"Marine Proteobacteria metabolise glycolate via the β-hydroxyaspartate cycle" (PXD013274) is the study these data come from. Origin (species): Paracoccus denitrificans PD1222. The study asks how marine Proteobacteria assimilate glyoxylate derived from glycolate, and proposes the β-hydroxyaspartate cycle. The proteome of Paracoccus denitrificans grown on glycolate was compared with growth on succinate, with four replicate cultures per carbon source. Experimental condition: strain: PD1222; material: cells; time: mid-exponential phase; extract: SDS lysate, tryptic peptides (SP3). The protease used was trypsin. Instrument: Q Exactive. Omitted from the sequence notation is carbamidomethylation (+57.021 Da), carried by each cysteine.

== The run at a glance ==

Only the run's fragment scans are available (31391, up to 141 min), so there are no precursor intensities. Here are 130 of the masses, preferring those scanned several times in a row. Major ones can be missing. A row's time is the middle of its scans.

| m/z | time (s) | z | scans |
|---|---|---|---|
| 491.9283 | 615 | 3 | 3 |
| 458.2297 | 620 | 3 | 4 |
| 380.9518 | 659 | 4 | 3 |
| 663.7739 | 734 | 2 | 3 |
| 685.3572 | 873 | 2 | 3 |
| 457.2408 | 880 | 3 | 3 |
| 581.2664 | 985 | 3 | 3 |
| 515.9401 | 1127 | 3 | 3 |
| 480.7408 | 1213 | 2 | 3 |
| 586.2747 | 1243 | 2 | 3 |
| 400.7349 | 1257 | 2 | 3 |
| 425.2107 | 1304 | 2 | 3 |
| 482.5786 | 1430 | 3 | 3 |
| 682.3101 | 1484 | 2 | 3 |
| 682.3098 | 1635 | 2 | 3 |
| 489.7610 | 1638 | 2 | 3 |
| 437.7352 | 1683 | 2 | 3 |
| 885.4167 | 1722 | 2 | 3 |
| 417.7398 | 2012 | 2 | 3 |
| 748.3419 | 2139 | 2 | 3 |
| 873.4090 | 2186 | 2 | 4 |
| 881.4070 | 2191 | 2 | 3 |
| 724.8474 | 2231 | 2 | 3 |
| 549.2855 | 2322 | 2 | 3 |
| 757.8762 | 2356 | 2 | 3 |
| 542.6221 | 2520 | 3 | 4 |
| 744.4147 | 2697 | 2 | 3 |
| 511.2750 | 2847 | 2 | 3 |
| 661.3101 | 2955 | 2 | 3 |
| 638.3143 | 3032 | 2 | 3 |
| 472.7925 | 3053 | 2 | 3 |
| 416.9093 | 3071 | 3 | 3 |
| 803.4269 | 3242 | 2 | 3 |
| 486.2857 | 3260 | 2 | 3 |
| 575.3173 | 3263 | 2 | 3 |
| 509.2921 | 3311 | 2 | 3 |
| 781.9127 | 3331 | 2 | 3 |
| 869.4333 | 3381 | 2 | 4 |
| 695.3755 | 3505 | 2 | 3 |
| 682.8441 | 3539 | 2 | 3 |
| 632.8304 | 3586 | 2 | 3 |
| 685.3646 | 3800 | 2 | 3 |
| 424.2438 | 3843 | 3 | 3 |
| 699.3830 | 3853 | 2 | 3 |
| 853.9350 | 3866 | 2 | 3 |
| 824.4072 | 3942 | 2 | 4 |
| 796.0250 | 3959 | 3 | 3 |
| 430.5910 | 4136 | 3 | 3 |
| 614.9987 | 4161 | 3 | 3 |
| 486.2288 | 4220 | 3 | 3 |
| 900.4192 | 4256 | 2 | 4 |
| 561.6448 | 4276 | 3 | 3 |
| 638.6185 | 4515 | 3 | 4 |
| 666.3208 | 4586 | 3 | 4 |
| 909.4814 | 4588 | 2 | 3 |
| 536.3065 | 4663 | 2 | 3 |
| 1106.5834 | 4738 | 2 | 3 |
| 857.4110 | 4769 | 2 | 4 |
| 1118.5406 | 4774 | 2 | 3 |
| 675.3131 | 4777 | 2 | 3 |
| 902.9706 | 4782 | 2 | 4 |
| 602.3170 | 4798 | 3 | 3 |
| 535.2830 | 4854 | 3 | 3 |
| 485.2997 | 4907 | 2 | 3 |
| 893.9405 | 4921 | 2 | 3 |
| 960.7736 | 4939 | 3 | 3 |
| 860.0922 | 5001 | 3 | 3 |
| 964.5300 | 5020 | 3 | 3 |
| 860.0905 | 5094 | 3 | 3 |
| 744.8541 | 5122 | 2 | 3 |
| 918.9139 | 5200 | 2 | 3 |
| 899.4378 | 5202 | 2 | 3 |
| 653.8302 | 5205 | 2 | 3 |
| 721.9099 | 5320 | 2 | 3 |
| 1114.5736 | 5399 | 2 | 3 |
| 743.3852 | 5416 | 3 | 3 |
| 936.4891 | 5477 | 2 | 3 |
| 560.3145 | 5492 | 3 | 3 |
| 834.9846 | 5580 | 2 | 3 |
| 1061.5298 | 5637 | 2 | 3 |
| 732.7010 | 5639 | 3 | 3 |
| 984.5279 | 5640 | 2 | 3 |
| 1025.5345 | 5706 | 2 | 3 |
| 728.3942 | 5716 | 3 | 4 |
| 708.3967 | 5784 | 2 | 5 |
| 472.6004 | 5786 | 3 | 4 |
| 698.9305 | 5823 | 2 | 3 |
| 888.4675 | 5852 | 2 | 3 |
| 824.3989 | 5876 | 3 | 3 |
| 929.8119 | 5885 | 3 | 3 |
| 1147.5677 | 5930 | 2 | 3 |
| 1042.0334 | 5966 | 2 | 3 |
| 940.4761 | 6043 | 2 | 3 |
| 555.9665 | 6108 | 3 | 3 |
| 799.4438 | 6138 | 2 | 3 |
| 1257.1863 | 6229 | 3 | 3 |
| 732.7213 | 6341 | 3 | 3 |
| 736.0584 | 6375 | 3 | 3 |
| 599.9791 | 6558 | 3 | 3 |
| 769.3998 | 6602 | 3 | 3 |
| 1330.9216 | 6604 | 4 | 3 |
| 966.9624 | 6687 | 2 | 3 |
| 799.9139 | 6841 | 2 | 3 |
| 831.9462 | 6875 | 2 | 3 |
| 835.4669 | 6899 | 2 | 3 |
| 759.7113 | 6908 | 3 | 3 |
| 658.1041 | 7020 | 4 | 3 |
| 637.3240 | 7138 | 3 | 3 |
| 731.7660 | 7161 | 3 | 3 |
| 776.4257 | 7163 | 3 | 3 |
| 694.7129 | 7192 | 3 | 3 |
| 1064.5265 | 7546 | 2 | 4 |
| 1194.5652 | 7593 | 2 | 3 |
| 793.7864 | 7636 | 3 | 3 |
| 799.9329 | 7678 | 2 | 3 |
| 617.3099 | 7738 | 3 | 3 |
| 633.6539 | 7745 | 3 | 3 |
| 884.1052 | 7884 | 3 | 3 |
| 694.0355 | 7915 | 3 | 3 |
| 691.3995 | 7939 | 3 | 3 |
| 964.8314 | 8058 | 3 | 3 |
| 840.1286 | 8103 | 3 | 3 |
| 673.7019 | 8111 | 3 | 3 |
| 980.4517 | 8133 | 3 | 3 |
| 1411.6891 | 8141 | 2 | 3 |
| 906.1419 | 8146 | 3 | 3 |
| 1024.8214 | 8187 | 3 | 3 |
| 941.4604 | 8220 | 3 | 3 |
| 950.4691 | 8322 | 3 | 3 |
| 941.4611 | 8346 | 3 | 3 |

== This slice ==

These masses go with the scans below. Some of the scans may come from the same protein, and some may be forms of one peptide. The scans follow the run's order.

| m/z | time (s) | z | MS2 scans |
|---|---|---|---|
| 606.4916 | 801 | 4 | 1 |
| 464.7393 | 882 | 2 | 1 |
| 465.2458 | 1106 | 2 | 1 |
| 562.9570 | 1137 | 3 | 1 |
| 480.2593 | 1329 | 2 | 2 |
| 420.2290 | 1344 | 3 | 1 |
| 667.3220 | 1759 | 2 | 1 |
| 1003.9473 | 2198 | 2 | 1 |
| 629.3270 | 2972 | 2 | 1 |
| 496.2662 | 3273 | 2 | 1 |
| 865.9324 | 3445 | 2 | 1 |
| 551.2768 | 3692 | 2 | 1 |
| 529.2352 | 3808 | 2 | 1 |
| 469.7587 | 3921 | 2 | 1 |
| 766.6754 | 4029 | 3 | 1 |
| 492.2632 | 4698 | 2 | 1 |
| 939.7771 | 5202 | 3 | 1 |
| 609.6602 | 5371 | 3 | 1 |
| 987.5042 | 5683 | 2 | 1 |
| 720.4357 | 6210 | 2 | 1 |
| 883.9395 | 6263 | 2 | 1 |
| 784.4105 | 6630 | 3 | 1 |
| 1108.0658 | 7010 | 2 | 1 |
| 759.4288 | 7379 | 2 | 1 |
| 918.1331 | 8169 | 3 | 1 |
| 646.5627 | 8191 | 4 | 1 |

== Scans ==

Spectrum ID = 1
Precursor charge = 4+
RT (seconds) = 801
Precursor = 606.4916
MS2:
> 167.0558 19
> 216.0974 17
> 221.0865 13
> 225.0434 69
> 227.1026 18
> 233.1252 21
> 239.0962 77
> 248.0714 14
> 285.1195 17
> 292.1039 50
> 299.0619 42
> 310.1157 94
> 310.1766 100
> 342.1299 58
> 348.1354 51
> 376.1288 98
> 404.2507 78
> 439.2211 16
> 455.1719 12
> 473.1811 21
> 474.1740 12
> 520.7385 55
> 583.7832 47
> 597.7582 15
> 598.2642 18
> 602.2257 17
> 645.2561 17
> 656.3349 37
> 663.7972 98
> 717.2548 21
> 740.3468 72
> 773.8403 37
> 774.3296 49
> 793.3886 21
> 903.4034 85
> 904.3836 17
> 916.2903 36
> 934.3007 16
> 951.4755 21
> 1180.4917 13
Interpretation: TGGCPEDCGYCSQSAHHDTGVK, very high
Protein: Biotin synthase 1 (bioB1, A1B1Z0)
Labelled peaks:
- b3, 216.0974
- int(PED), 342.1299
- a4, 348.1354
- b4, 376.1288
- y4, 404.2507
- b5-H2O, 455.1719
- b5, 473.1811
- y11++, 583.7832
- b6, 602.2257
- y6, 656.3349
- y12++, 663.7972
- b7, 717.2548
- y14++, 773.8403
- y7, 793.3886
- b9-H2O, 916.2903
- b9, 934.3007
- y9, 951.4755

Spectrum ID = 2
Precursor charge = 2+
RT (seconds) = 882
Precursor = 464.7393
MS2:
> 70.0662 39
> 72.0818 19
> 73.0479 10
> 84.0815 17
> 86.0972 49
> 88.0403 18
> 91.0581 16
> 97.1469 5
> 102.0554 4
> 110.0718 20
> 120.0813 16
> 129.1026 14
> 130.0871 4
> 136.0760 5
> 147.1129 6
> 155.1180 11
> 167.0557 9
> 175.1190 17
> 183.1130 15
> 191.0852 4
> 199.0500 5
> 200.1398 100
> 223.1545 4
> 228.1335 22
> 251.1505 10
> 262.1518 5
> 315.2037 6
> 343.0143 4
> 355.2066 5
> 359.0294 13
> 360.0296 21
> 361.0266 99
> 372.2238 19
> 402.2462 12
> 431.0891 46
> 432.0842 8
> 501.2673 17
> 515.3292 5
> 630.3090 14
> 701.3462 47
Interpretation: NLAEEGPAK, very high
Protein: Cytochrome c-type biogenesis protein (Pden_3978, A1B950)
Labelled peaks:
- Imm-P, 70.0662
- Imm-K-NH3, 84.0815
- Imm-L/I, 86.0972
- Imm-E, 102.0554
- y1-H2O, 129.1026
- y1-NH3, 130.0871
- y1, 147.1129
- a2, 200.1398
- b2, 228.1335
- y3, 315.2037
- y4, 372.2238
- y5, 501.2673
- y6, 630.3090
- y7, 701.3462

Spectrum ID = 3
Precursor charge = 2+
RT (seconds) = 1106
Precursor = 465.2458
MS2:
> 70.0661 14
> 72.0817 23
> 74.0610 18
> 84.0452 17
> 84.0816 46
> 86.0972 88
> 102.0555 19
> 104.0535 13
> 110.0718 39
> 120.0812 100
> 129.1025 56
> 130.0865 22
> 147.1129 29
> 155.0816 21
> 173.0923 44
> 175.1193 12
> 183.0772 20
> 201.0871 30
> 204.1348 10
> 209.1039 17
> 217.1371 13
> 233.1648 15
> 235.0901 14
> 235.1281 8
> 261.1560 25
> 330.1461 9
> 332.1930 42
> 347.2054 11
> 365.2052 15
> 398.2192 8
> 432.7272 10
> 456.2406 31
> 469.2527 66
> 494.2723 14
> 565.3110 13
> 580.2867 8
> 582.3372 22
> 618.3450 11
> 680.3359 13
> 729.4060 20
Interpretation: EAFIHAGGK, very high
Protein: Ferrochelatase (hemH, A1B576)
Labelled peaks:
- Imm-E-H2O, 84.0452
- Imm-K-NH3, 84.0816
- Imm-L/I, 86.0972
- a1, 102.0555
- Imm-H, 110.0718
- Imm-F, 120.0812
- y1-H2O, 129.1025
- y1-NH3, 130.0865
- y1, 147.1129
- a2, 173.0923
- b2-H2O, 183.0772
- b2, 201.0871
- y2, 204.1348
- int(HA), 209.1039
- y5++, 235.1281
- y3, 261.1560
- b3-H2O, 330.1461
- y4, 332.1930
- y7++, 365.2052
- int(FIH), 398.2192
- prec-H2O++, 456.2406
- y5, 469.2527
- y6-NH3, 565.3110
- b5-H2O, 580.2867
- y6, 582.3372
- y7, 729.4060

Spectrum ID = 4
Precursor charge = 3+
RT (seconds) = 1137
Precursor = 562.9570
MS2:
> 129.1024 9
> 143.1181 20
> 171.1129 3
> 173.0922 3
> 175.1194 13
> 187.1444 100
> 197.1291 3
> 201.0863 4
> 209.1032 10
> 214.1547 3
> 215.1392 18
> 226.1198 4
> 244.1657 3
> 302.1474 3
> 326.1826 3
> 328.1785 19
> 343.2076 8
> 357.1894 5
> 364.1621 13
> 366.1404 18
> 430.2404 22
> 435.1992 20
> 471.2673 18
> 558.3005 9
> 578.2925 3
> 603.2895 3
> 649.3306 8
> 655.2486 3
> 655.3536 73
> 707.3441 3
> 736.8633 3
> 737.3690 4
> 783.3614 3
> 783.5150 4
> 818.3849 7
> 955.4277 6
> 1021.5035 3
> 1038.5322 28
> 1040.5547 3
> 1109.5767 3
Interpretation: TLPEHAPASQPQSPAR, very high
Protein: Ferrochelatase (hemH, A1B576)
Labelled peaks:
- y1, 175.1194
- a2, 187.1444
- b2-H2O, 197.1291
- int(HA), 209.1032
- b2, 215.1392
- int(QP), 226.1198
- y3-NH3, 326.1826
- y6++, 328.1785
- y3, 343.2076
- int(PEH), 364.1621
- y4, 430.2404
- int(PEHA), 435.1992
- y5, 558.3005
- b5, 578.2925
- int(PEHAPA), 603.2895
- b6, 649.3306
- y6, 655.3536
- y14++, 736.8633
- y14++ iso1, 737.3690
- y10-NH3, 1021.5035
- y10, 1038.5322
- y11, 1109.5767

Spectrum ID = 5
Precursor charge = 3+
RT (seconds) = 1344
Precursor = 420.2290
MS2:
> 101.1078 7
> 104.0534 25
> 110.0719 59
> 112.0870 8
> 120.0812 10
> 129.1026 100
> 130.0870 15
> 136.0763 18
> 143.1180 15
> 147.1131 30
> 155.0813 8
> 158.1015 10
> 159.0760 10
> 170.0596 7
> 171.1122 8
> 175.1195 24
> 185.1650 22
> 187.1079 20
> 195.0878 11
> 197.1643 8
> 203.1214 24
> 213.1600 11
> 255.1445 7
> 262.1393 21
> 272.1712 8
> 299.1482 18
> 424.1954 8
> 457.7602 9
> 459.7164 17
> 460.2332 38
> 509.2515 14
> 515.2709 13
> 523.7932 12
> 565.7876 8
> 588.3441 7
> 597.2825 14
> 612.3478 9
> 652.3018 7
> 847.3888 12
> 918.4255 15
Interpretation: KLVASYHGMPR, very high
Protein: Ferrochelatase (hemH, A1B576)
Labelled peaks:
- a1, 101.1078
- Imm-M, 104.0534
- Imm-H, 110.0719
- Imm-R-NH3, 112.0870
- Imm-Y, 136.0763
- int(VA-CO), 143.1180
- int(AS), 159.0760
- int(VA), 171.1122
- y1, 175.1195
- int(LV-CO), 185.1650
- int(HG), 195.0878
- int(LV), 213.1600
- y2-NH3, 255.1445
- y2, 272.1712
- y5++, 299.1482
- y7++, 424.1954
- y8++, 459.7164
- y4, 460.2332
- y9++, 509.2515
- y10++, 565.7876
- y5, 597.2825
- y7, 847.3888
- y8, 918.4255

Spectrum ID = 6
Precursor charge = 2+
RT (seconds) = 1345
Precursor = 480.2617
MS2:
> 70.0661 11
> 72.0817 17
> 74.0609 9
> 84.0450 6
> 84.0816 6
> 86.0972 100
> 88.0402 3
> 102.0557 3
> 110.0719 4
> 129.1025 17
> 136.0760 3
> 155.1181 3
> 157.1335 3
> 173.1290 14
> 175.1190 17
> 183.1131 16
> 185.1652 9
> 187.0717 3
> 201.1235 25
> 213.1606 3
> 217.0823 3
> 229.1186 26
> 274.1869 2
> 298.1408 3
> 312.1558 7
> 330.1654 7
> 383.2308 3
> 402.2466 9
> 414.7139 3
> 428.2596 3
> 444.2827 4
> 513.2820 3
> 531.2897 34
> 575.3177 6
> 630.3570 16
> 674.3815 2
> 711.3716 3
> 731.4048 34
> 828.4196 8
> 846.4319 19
Interpretation: LDTVEQVR, very high
Protein: Biotin synthase 1 (bioB1, A1B1Z0)
Labelled peaks:
- Imm-V, 72.0817
- Imm-T, 74.0609
- Imm-E-H2O, 84.0450
- Imm-L/I, 86.0972
- Imm-D, 88.0402
- Imm-E, 102.0557
- y1, 175.1190
- a2, 201.1235
- int(DT), 217.0823
- b2, 229.1186
- y2, 274.1869
- b3-H2O, 312.1558
- b3, 330.1654
- y3, 402.2466
- y7-H2O++, 414.7139
- y4-H2O, 513.2820
- y4, 531.2897
- y5, 630.3570
- y6, 731.4048
- y7-H2O, 828.4196
- y7, 846.4319

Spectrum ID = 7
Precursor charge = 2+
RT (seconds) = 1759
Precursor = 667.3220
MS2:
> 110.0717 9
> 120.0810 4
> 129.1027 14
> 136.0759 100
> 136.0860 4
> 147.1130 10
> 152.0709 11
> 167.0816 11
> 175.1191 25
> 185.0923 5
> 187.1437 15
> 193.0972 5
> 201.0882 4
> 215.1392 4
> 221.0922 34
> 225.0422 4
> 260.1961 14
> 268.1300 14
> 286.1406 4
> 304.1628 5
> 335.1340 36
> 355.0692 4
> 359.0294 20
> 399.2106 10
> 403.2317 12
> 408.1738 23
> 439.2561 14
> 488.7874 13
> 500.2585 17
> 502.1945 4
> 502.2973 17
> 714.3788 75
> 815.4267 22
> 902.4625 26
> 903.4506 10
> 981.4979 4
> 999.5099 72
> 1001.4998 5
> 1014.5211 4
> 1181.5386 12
Interpretation: YGNPSTPDVVER, very high
Protein: Ferrochelatase (hemH, A1B576)
Labelled peaks:
- Imm-Y, 136.0759
- int(PS-H2O), 167.0816
- y1, 175.1191
- int(PS), 185.0923
- a2, 193.0972
- b2, 221.0922
- int(PST-H2O), 268.1300
- int(PST), 286.1406
- y2, 304.1628
- b3, 335.1340
- y7-H2O++, 399.2106
- y3, 403.2317
- y9++, 500.2585
- b5-NH3, 502.1945
- y4, 502.2973
- y6, 714.3788
- y7, 815.4267
- y8, 902.4625
- y9-H2O, 981.4979
- y9, 999.5099

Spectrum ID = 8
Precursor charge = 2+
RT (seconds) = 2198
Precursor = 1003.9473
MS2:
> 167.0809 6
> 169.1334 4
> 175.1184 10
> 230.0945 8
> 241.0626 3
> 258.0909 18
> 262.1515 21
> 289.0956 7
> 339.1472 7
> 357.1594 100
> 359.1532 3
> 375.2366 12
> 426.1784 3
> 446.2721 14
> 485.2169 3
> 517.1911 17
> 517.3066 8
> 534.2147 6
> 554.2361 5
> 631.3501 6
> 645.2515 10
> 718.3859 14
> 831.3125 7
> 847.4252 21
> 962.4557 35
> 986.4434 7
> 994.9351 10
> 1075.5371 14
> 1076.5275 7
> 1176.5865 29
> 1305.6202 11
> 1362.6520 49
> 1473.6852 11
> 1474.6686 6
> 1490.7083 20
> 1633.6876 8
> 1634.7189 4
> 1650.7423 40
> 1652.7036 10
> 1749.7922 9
Interpretation: CPVCQGETIDESNAAISR, very high
Protein: Cytochrome c-type biogenesis protein (Pden_3978, A1B950)
Labelled peaks:
- y1, 175.1184
- a2, 230.0945
- b2, 258.0909
- y2, 262.1515
- int(CQ), 289.0956
- b3-H2O, 339.1472
- b3, 357.1594
- y3, 375.2366
- y4, 446.2721
- int(PVCQ), 485.2169
- b4, 517.1911
- y5, 517.3066
- y6, 631.3501
- b5, 645.2515
- y7, 718.3859
- b7, 831.3125
- y8, 847.4252
- y9, 962.4557
- prec-H2O++, 994.9351
- y10, 1075.5371
- y11, 1176.5865
- y12, 1305.6202
- y13, 1362.6520
- y14-NH3, 1473.6852
- y14, 1490.7083
- y15, 1650.7423
- y16, 1749.7922

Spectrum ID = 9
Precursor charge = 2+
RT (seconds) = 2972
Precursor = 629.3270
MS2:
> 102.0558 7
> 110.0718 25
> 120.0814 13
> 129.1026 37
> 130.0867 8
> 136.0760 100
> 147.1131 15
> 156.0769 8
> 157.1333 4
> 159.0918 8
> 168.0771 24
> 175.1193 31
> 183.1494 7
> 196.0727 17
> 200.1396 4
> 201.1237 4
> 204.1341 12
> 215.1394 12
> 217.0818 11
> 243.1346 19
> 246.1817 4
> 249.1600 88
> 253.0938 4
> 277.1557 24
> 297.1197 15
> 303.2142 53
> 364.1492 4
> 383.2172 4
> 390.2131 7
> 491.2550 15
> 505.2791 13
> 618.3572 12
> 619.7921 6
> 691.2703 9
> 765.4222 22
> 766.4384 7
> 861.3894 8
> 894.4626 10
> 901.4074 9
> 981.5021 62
Interpretation: YLSEFLSDKR, very high
Protein: Ferrochelatase (hemH, A1B576)
Labelled peaks:
- Imm-E, 102.0558
- Imm-F, 120.0814
- Imm-Y, 136.0760
- y1, 175.1193
- int(LS), 201.1237
- int(SE), 217.0818
- a2, 249.1600
- b2, 277.1557
- y2, 303.2142
- int(SEF), 364.1492
- y6++, 383.2172
- y8++, 491.2550
- y4, 505.2791
- y5, 618.3572
- y6, 765.4222
- y7, 894.4626
- y8, 981.5021

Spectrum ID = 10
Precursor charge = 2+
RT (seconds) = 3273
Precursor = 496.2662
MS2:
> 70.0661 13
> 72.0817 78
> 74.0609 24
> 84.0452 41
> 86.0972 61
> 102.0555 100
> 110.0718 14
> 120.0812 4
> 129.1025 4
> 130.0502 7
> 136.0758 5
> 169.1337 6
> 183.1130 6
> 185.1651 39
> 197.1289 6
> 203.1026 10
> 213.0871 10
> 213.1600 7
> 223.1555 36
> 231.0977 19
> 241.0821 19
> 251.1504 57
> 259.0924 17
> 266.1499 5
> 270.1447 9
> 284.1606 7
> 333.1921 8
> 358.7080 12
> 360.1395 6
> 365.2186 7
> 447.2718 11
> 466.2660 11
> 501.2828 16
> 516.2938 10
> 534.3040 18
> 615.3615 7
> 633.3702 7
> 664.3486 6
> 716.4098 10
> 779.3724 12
Interpretation: VIDYPAWK, very high
Protein: Ferrochelatase (hemH, A1B576)
Labelled peaks:
- Imm-P, 70.0661
- Imm-V, 72.0817
- Imm-L/I, 86.0972
- y1-H2O, 129.1025
- Imm-Y, 136.0758
- a2, 185.1651
- b2, 213.1600
- y2, 333.1921
- y4, 501.2828
- y5, 664.3486
- y6, 779.3724

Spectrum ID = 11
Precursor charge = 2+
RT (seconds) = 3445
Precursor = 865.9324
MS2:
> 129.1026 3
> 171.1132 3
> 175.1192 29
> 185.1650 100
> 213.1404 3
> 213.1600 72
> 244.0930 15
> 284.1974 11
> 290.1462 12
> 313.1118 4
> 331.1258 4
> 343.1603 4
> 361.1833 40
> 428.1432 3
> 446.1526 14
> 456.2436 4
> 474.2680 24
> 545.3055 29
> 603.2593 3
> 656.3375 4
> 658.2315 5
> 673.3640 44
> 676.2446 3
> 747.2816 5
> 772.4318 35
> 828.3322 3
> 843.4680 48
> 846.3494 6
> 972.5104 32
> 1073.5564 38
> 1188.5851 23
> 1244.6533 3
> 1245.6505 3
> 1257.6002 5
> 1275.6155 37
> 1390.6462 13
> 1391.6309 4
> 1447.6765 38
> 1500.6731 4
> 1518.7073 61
Interpretation: LVAGDSDTEAVQAIADR, very high
Protein: Cytochrome c-type biogenesis protein (Pden_3978, A1B950)
Labelled peaks:
- int(VA), 171.1132
- y1, 175.1192
- a2, 185.1650
- b2, 213.1600
- int(AGD), 244.0930
- b3, 284.1974
- y2, 290.1462
- int(AGDS), 331.1258
- int(VAGD), 343.1603
- y3, 361.1833
- b5, 456.2436
- y4, 474.2680
- y5, 545.3055
- y6-NH3, 656.3375
- y6, 673.3640
- y7, 772.4318
- y8, 843.4680
- y9, 972.5104
- y10, 1073.5564
- y11, 1188.5851
- b13, 1257.6002
- y12, 1275.6155
- y13, 1390.6462
- y14, 1447.6765
- y15, 1518.7073

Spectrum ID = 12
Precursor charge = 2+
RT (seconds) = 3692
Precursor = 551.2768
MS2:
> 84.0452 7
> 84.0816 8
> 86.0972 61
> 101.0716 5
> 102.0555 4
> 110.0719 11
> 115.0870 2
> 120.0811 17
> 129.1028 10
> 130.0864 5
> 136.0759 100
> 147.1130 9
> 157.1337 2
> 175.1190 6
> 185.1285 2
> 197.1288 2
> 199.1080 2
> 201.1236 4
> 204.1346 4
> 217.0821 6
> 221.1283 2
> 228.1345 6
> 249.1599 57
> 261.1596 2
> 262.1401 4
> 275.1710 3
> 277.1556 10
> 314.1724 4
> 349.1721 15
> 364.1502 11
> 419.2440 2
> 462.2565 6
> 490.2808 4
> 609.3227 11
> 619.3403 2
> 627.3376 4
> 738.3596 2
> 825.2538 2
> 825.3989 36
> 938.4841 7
Relative to scan 9, this peptide measures about 156.10 Da lighter. Shared peaks include scan 9's b2. Moved by the same mass: scan 9's y2 to 147.1130 (y1 here), y4 to 349.1721 (y3 here), y5 to 462.2565 (y4 here), y6 to 609.3227 (y5 here), y8 to 825.3989 (y7 here).
Interpretation: YLSEFLSDK, very high
Protein: Ferrochelatase (hemH, A1B576)
Labelled peaks:
- Imm-E-H2O, 84.0452
- Imm-K-NH3, 84.0816
- Imm-L/I, 86.0972
- Imm-E, 102.0555
- Imm-F, 120.0811
- y1-H2O, 129.1028
- y1-NH3, 130.0864
- Imm-Y, 136.0759
- y1, 147.1130
- int(LS), 201.1236
- int(SE), 217.0821
- a2, 249.1599
- int(FL), 261.1596
- y2, 262.1401
- b2, 277.1556
- y3, 349.1721
- int(SEF), 364.1502
- y4, 462.2565
- y5, 609.3227
- y7, 825.3989
- y8, 938.4841

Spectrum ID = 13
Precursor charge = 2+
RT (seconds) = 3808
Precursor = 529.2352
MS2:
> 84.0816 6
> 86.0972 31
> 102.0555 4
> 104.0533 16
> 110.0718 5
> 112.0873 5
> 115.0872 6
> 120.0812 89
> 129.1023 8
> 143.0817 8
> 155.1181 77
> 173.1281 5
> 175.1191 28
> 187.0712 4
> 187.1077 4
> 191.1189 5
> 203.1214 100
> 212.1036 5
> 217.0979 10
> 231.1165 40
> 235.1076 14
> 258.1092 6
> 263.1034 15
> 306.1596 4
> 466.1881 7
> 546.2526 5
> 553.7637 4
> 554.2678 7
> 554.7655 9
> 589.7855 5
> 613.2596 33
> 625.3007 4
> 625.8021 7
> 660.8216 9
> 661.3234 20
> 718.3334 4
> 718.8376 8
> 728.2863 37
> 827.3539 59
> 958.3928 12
Interpretation: VMVDFCMR, very high
Protein: Ferrochelatase (hemH, A1B576)
Labelled peaks:
- Imm-M, 104.0533
- Imm-R-NH3, 112.0873
- Imm-F, 120.0812
- y1, 175.1191
- a2, 203.1214
- b2, 231.1165
- int(DF-CO), 235.1076
- int(DF), 263.1034
- y2, 306.1596
- y3, 466.1881
- y4, 613.2596
- y5, 728.2863
- y6, 827.3539
- y7, 958.3928

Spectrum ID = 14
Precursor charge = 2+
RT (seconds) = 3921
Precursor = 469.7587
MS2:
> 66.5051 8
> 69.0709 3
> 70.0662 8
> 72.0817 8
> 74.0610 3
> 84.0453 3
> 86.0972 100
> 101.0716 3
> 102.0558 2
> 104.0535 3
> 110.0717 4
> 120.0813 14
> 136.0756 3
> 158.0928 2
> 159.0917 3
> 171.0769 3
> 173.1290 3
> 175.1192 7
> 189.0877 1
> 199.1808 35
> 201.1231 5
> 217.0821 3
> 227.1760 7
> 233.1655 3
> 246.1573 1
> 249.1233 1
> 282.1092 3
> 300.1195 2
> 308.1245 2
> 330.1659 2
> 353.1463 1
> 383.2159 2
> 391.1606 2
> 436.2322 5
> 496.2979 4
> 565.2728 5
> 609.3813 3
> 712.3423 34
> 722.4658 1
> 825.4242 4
Interpretation: IIFENFR, very high
Protein: Endoribonuclease L-PSP (Pden_3051, A1B6I8)
Labelled peaks:
- Imm-E-H2O, 84.0453
- Imm-L/I, 86.0972
- Imm-E, 102.0558
- Imm-F, 120.0813
- y1-NH3, 158.0928
- y1, 175.1192
- a2, 199.1808
- b2, 227.1760
- int(FEN), 391.1606
- y3, 436.2322
- y4, 565.2728
- y5, 712.3423
- y6, 825.4242

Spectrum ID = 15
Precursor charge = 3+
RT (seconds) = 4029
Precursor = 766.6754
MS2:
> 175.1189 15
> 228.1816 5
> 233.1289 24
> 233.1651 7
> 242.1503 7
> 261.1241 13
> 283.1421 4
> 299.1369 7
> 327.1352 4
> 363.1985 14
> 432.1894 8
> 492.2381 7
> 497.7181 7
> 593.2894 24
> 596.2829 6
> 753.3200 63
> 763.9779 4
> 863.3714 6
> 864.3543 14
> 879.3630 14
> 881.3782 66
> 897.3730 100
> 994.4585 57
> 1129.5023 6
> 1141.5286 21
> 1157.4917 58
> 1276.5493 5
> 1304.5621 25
Interpretation: RYFEEGDPYFLQCTETSR, very high
Protein: Ferrochelatase (hemH, A1B576)
Labelled peaks:
- y1, 175.1189
- int(PY-CO), 233.1289
- int(LQ), 242.1503
- int(PY), 261.1241
- y3, 363.1985
- y7-H2O++, 432.1894
- y4, 492.2381
- b8++, 497.7181
- y5, 593.2894
- b4, 596.2829
- y6, 753.3200
- y7-H2O, 863.3714
- y7-NH3, 864.3543
- b7-H2O, 879.3630
- y7, 881.3782
- b7, 897.3730
- y8, 994.4585
- a9, 1129.5023
- y9, 1141.5286
- b9, 1157.4917
- b10, 1304.5621

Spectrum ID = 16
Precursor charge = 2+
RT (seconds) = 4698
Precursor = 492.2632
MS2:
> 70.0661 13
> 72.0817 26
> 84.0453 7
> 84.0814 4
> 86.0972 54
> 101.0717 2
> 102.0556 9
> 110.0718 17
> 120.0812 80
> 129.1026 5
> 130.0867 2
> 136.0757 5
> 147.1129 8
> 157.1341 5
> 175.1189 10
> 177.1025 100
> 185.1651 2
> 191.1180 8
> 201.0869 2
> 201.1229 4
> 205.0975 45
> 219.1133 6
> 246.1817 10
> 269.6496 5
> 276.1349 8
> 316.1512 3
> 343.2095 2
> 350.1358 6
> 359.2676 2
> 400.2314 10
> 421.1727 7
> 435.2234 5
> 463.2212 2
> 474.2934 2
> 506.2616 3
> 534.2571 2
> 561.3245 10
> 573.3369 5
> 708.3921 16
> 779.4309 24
Interpretation: GFAFSDIVK, very high
Protein: Endoribonuclease L-PSP (Pden_3051, A1B6I8)
Labelled peaks:
- Imm-V, 72.0817
- Imm-K-NH3, 84.0814
- Imm-L/I, 86.0972
- Imm-F, 120.0812
- y1-H2O, 129.1026
- y1-NH3, 130.0867
- y1, 147.1129
- a2, 177.1025
- int(FA-CO), 191.1180
- b2, 205.0975
- int(FA), 219.1133
- y2, 246.1817
- b3, 276.1349
- int(SDI), 316.1512
- int(FSD), 350.1358
- y3, 359.2676
- int(AFSD), 421.1727
- int(FSDI), 463.2212
- y4, 474.2934
- y5, 561.3245
- y6, 708.3921
- y7, 779.4309

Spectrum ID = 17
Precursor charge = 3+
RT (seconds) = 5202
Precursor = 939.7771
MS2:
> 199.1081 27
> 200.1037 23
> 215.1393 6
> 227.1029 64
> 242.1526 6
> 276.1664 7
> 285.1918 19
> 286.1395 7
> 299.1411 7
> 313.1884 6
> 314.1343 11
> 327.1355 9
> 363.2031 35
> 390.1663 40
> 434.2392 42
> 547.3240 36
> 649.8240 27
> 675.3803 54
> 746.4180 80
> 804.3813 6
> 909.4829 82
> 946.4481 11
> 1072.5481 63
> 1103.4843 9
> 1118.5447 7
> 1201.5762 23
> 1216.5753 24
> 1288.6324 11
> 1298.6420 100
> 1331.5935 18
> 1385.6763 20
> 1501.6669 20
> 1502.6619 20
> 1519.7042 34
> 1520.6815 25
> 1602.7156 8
Interpretation: AAGLDFYNHNIDTSPEYYAQIASTR, very high
Protein: Biotin synthase 1 (bioB1, A1B1Z0)
Labelled peaks:
- int(PE-CO), 199.1081
- b3, 200.1037
- int(PE), 227.1029
- int(QI), 242.1526
- y2, 276.1664
- a4, 285.1918
- int(GLD), 286.1395
- int(YY-CO), 299.1411
- b4, 313.1884
- int(SPE), 314.1343
- int(YY), 327.1355
- y3, 363.2031
- int(PEY), 390.1663
- y4, 434.2392
- y5, 547.3240
- y11++, 649.8240
- y6, 675.3803
- y7, 746.4180
- y8, 909.4829
- y9, 1072.5481
- b10, 1103.4843
- y10, 1201.5762
- b11, 1216.5753
- y11, 1298.6420
- b12, 1331.5935
- y12, 1385.6763
- b14-H2O, 1501.6669
- b14-NH3, 1502.6619
- b14, 1519.7042

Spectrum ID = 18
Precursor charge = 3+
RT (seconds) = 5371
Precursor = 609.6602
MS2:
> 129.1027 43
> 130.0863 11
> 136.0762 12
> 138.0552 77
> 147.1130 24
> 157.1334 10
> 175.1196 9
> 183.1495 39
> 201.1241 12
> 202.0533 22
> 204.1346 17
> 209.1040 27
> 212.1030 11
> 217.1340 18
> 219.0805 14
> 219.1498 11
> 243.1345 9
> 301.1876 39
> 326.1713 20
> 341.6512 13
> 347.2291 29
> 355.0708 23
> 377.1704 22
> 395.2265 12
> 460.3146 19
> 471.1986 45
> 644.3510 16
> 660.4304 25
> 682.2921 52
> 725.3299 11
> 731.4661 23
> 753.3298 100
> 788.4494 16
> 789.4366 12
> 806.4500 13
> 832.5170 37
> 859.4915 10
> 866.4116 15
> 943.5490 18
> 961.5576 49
Interpretation: AHFDPNAIETASLLSIK, very high
Protein: Biotin synthase 1 (bioB1, A1B1Z0)
Labelled peaks:
- y1-H2O, 129.1027
- y1-NH3, 130.0863
- y1, 147.1130
- int(SL), 201.1241
- b2, 209.1040
- int(PN), 212.1030
- int(IE), 243.1345
- b6++, 341.6512
- y3, 347.2291
- b7++, 377.1704
- y4, 460.3146
- b4, 471.1986
- y6, 660.4304
- b6, 682.2921
- y7, 731.4661
- b7, 753.3298
- y8, 832.5170
- b8, 866.4116
- y9-H2O, 943.5490
- y9, 961.5576

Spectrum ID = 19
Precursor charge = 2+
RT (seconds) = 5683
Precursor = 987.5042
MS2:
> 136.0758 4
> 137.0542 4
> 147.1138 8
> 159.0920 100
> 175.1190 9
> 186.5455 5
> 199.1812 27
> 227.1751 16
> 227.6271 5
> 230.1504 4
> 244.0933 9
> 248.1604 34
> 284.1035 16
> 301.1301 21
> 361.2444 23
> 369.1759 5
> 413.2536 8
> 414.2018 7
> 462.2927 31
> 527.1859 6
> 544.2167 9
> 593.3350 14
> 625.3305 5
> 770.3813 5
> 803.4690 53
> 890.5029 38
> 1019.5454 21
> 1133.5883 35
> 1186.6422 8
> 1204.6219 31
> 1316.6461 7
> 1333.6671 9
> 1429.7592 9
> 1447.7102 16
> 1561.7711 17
Interpretation: LIWNNEANESPLMTITK, very high
Protein: Ferrochelatase (hemH, A1B576)
Labelled peaks:
- y1, 147.1138
- Imm-W, 159.0920
- a2, 199.1812
- b2, 227.1751
- y2-H2O, 230.1504
- int(NE), 244.0933
- y2, 248.1604
- int(WN), 301.1301
- y3, 361.2444
- b3, 413.2536
- y4, 462.2927
- int(WNNE), 544.2167
- y5, 593.3350
- b6, 770.3813
- y7, 803.4690
- y8, 890.5029
- y9, 1019.5454
- y10, 1133.5883
- y11, 1204.6219
- y12-NH3, 1316.6461
- y12, 1333.6671
- y13, 1447.7102

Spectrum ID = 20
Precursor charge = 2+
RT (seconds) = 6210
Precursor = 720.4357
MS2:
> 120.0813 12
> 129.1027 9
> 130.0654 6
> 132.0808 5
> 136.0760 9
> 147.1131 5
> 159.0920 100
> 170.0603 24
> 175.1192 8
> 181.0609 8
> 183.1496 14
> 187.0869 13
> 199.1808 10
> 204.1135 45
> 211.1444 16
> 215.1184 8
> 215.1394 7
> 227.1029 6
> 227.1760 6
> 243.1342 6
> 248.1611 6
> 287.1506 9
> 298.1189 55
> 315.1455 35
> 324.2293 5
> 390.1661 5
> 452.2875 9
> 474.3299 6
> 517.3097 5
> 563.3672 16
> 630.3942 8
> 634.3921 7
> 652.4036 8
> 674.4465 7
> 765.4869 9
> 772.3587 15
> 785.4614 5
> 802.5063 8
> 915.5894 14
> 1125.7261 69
Interpretation: WQPLLQTVILTK, very high
Protein: Ferrochelatase (hemH, A1B576)
Labelled peaks:
- y1-H2O, 129.1027
- y1, 147.1131
- Imm-W, 159.0920
- int(PL-CO), 183.1496
- int(LL-CO), 199.1808
- int(PL), 211.1444
- int(LT), 215.1394
- int(LL), 227.1760
- y2, 248.1611
- a2, 287.1506
- b2-NH3, 298.1189
- b2, 315.1455
- int(PLL), 324.2293
- int(QPLL), 452.2875
- y4, 474.3299
- y10++, 563.3672
- int(PLLQTV), 652.4036
- y6, 674.4465
- y7, 802.5063
- y8, 915.5894
- y10, 1125.7261

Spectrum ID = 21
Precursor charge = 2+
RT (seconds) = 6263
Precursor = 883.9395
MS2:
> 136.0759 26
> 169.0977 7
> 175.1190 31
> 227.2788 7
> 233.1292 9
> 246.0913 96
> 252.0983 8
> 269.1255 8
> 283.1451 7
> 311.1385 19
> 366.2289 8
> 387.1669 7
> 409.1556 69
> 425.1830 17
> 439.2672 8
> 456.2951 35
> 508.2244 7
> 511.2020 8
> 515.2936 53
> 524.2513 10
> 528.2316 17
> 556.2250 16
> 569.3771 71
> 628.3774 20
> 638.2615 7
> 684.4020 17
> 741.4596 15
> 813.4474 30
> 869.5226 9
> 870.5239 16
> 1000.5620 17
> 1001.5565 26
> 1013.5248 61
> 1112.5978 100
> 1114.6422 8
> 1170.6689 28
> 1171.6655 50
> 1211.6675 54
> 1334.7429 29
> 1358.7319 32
Interpretation: MNYFVVEAEDLPAIR, very high
Protein: Endoribonuclease L-PSP (Pden_3051, A1B6I8)
Labelled peaks:
- Imm-Y, 136.0759
- int(PA), 169.0977
- y1, 175.1190
- b2, 246.0913
- int(YF-CO), 283.1451
- int(YF), 311.1385
- b3, 409.1556
- int(NYF), 425.1830
- y4-NH3, 439.2672
- y4, 456.2951
- int(NYFV), 524.2513
- a4, 528.2316
- b4, 556.2250
- y5, 569.3771
- b5-NH3, 638.2615
- y6, 684.4020
- y7, 813.4474
- y9, 1013.5248
- y10, 1112.5978
- y11, 1211.6675
- y12, 1358.7319
Further peaks fit a co-eluting peptide: NGPYYGLMQILPATAR/2 at m/z 882.96, with b3 269.1255, y5 515.2936, y6 628.3774, y7 741.4596, y8 869.5226, y9 1000.5620, y11 1170.6689

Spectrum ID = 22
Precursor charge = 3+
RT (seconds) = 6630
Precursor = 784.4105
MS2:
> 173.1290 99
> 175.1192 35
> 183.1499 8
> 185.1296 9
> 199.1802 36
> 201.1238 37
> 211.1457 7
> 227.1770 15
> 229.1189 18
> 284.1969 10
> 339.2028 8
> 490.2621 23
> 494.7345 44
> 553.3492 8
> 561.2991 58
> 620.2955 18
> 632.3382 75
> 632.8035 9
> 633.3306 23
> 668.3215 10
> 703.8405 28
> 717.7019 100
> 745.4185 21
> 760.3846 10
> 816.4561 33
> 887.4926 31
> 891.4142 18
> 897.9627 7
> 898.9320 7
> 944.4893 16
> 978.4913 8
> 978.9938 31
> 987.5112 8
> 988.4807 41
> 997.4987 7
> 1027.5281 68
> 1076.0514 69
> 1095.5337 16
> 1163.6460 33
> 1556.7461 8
Interpretation: TVPPYFDRPDYIAALAASVER, high
Protein: Ferrochelatase (hemH, A1B576)
Labelled peaks:
- a2, 173.1290
- y1, 175.1192
- int(IA), 185.1296
- b2, 201.1238
- int(VE), 229.1189
- y4, 490.2621
- y5, 561.2991
- y6, 632.3382
- y19+++, 717.7019
- y7, 745.4185
- y8, 816.4561
- y9, 887.4926
- y17++, 978.9938
- y18++, 1027.5281
- y19++, 1076.0514
- y11, 1163.6460

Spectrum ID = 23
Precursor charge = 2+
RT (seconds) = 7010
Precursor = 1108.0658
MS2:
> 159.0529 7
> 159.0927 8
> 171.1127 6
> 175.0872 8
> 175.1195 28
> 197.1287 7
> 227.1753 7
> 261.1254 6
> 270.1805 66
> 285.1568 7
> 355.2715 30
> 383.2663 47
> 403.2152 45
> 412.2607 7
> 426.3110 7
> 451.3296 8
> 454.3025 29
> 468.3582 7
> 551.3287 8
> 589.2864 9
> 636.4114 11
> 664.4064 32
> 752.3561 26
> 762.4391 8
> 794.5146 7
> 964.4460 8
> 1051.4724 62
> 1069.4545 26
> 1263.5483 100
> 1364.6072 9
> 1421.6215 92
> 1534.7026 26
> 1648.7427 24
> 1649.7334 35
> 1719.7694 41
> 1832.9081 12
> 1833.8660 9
Interpretation: IGVLIANLGTPDSPDYWPMR, very high
Protein: Ferrochelatase (hemH, A1B576)
Labelled peaks:
- Imm-W, 159.0927
- b2, 171.1127
- y1, 175.1195
- int(LI), 227.1753
- b3, 270.1805
- int(NLG), 285.1568
- a4, 355.2715
- b4, 383.2663
- y3, 403.2152
- y4, 589.2864
- b7-NH3, 664.4064
- y5, 752.3561
- b8, 794.5146
- y7, 964.4460
- y8, 1051.4724
- y10, 1263.5483
- y11, 1364.6072
- y12, 1421.6215
- y13, 1534.7026
- y14, 1648.7427
- y14 iso1, 1649.7334
- y15, 1719.7694

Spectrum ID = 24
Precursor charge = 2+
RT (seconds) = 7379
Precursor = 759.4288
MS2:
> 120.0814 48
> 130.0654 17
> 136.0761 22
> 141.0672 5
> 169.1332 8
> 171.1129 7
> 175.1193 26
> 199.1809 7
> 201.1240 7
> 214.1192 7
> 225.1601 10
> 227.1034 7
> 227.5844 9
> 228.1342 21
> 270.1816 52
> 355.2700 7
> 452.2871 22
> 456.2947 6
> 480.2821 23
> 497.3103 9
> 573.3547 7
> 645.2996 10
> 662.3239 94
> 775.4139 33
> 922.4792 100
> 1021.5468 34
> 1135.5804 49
Interpretation: VGLLNVFIPGGFER, very high
Protein: Cupin 2, conserved barrel domain protein (Pden_3153, A1B6U0)
Labelled peaks:
- Imm-F, 120.0814
- int(GL), 171.1129
- y1, 175.1193
- int(NV), 214.1192
- int(LN), 228.1342
- b3, 270.1816
- b5-NH3, 480.2821
- b5, 497.3103
- y6-NH3, 645.2996
- y6, 662.3239
- y7, 775.4139
- y8, 922.4792
- y9, 1021.5468
- y10, 1135.5804

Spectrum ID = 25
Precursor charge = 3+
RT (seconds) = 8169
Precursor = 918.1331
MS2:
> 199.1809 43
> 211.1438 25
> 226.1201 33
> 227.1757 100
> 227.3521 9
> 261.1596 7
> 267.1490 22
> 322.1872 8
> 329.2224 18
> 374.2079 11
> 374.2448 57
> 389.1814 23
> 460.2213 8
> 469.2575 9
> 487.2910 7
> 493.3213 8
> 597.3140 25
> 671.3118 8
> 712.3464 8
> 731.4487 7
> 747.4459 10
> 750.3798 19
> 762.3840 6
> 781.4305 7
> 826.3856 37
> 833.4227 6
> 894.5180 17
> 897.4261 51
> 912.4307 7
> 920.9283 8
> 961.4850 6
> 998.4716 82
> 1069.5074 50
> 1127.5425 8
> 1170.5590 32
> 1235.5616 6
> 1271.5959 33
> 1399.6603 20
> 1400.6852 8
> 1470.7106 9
Interpretation: ILFFPLYPQYAGATTATANDQFFR, very high
Protein: Ferrochelatase (hemH, A1B576)
Labelled peaks:
- a2, 199.1809
- int(PL), 211.1438
- int(PQ), 226.1201
- b2, 227.1757
- int(LF), 261.1596
- y2, 322.1872
- int(PLY), 374.2079
- b3, 374.2448
- int(YPQ), 389.1814
- int(PQYA), 460.2213
- y3, 469.2575
- y4, 597.3140
- y5, 712.3464
- b6, 731.4487
- int(PLYPQY), 762.3840
- y6, 826.3856
- b7, 894.5180
- y7, 897.4261
- y17-H2O++, 920.9283
- y8, 998.4716
- y9, 1069.5074
- y10, 1170.5590
- y11, 1271.5959
- y13, 1399.6603
- y14, 1470.7106

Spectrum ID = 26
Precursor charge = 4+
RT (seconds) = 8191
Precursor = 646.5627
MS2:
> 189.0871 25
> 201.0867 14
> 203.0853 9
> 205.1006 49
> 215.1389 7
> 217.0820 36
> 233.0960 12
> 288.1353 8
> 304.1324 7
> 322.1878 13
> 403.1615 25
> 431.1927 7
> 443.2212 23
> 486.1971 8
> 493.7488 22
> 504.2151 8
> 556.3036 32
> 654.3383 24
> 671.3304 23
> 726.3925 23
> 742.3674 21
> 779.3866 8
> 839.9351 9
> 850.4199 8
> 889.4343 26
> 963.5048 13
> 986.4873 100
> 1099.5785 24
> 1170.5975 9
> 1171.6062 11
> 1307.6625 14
Interpretation: TDWTMAEAWAIHALPFADLMHR, very high
Protein: Biotin synthase 1 (bioB1, A1B1Z0)
Labelled peaks:
- a2, 189.0871
- int(AE), 201.0867
- int(MA), 203.0853
- int(TM-CO), 205.1006
- b2, 217.0820
- int(TM), 233.0960
- int(WT), 288.1353
- int(TMA), 304.1324
- int(AIH), 322.1878
- b3, 403.1615
- int(PFAD), 431.1927
- y3, 443.2212
- b4-H2O, 486.1971
- y8++, 493.7488
- b4, 504.2151
- y4, 556.3036
- y11++, 654.3383
- y5, 671.3304
- y6, 742.3674
- y7, 889.4343
- y8, 986.4873
- y9, 1099.5785
- y11, 1307.6625

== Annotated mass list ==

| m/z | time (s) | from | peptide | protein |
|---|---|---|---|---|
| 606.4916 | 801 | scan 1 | TGGCPEDCGYCSQSAHHDTGVK | bioB1 |
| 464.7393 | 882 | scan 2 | NLAEEGPAK | Cytochrome c-type biogenesis protein (A1B950) |
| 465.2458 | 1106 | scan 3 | EAFIHAGGK | hemH |
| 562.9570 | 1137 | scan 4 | TLPEHAPASQPQSPAR | hemH |
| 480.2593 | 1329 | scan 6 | LDTVEQVR | bioB1 |
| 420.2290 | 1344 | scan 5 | KLVASYHGMPR | hemH |
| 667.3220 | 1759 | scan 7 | YGNPSTPDVVER | hemH |
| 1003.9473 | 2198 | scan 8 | CPVCQGETIDESNAAISR | Cytochrome c-type biogenesis protein (A1B950) |
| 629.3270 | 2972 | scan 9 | YLSEFLSDKR | hemH |
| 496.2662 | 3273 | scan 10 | VIDYPAWK | hemH |
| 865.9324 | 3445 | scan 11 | LVAGDSDTEAVQAIADR | Cytochrome c-type biogenesis protein (A1B950) |
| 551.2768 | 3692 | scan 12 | YLSEFLSDK | hemH |
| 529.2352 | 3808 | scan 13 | VMVDFCMR | hemH |
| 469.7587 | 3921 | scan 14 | IIFENFR | Endoribonuclease L-PSP (A1B6I8) |
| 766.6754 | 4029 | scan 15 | RYFEEGDPYFLQCTETSR | hemH |
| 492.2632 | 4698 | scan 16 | GFAFSDIVK | Endoribonuclease L-PSP (A1B6I8) |
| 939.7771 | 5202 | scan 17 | AAGLDFYNHNIDTSPEYYAQIASTR | bioB1 |
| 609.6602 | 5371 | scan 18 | AHFDPNAIETASLLSIK | bioB1 |
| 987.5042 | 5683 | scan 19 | LIWNNEANESPLMTITK | hemH |
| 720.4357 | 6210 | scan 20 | WQPLLQTVILTK | hemH |
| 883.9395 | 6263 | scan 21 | MNYFVVEAEDLPAIR | Endoribonuclease L-PSP (A1B6I8) |
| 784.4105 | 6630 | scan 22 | TVPPYFDRPDYIAALAASVER | hemH |
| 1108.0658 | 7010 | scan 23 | IGVLIANLGTPDSPDYWPMR | hemH |
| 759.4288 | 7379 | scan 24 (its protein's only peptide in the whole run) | VGLLNVFIPGGFER | Cupin 2, conserved barrel domain protein (A1B6U0) (rests on one peptide) |
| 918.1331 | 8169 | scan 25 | ILFFPLYPQYAGATTATANDQFFR | hemH |
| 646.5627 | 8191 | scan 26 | TDWTMAEAWAIHALPFADLMHR | bioB1 |

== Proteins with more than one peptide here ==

- Scans 1, 6, 17, 18 and 26: 5 peptides of Biotin synthase 1 (bioB1, A1B1Z0). These scans cover residues 4-25, 32-70, 143-167 and 173-180 of its 324 residues.
- Scans 2, 8 and 11: 3 peptides of Cytochrome c-type biogenesis protein (Pden_3978, A1B950). These scans cover residues 43-60, 70-86 and 127-135 of its 150 residues.
- Scans 3, 4, 5, 7, 9, 10, 12, 13, 15, 19, 20, 22, 23 and 25: 14 peptides of Ferrochelatase (hemH, A1B576). These scans cover residues 2-17, 19-38, 40-69, 80-96, 114-133, 142-165, 178-198, 207-235 and 305-313 of its 343 residues.
- Scans 14, 16 and 21: 3 peptides of Endoribonuclease L-PSP (Pden_3051, A1B6I8). These scans cover residues 55-61 and 68-91 of its 132 residues.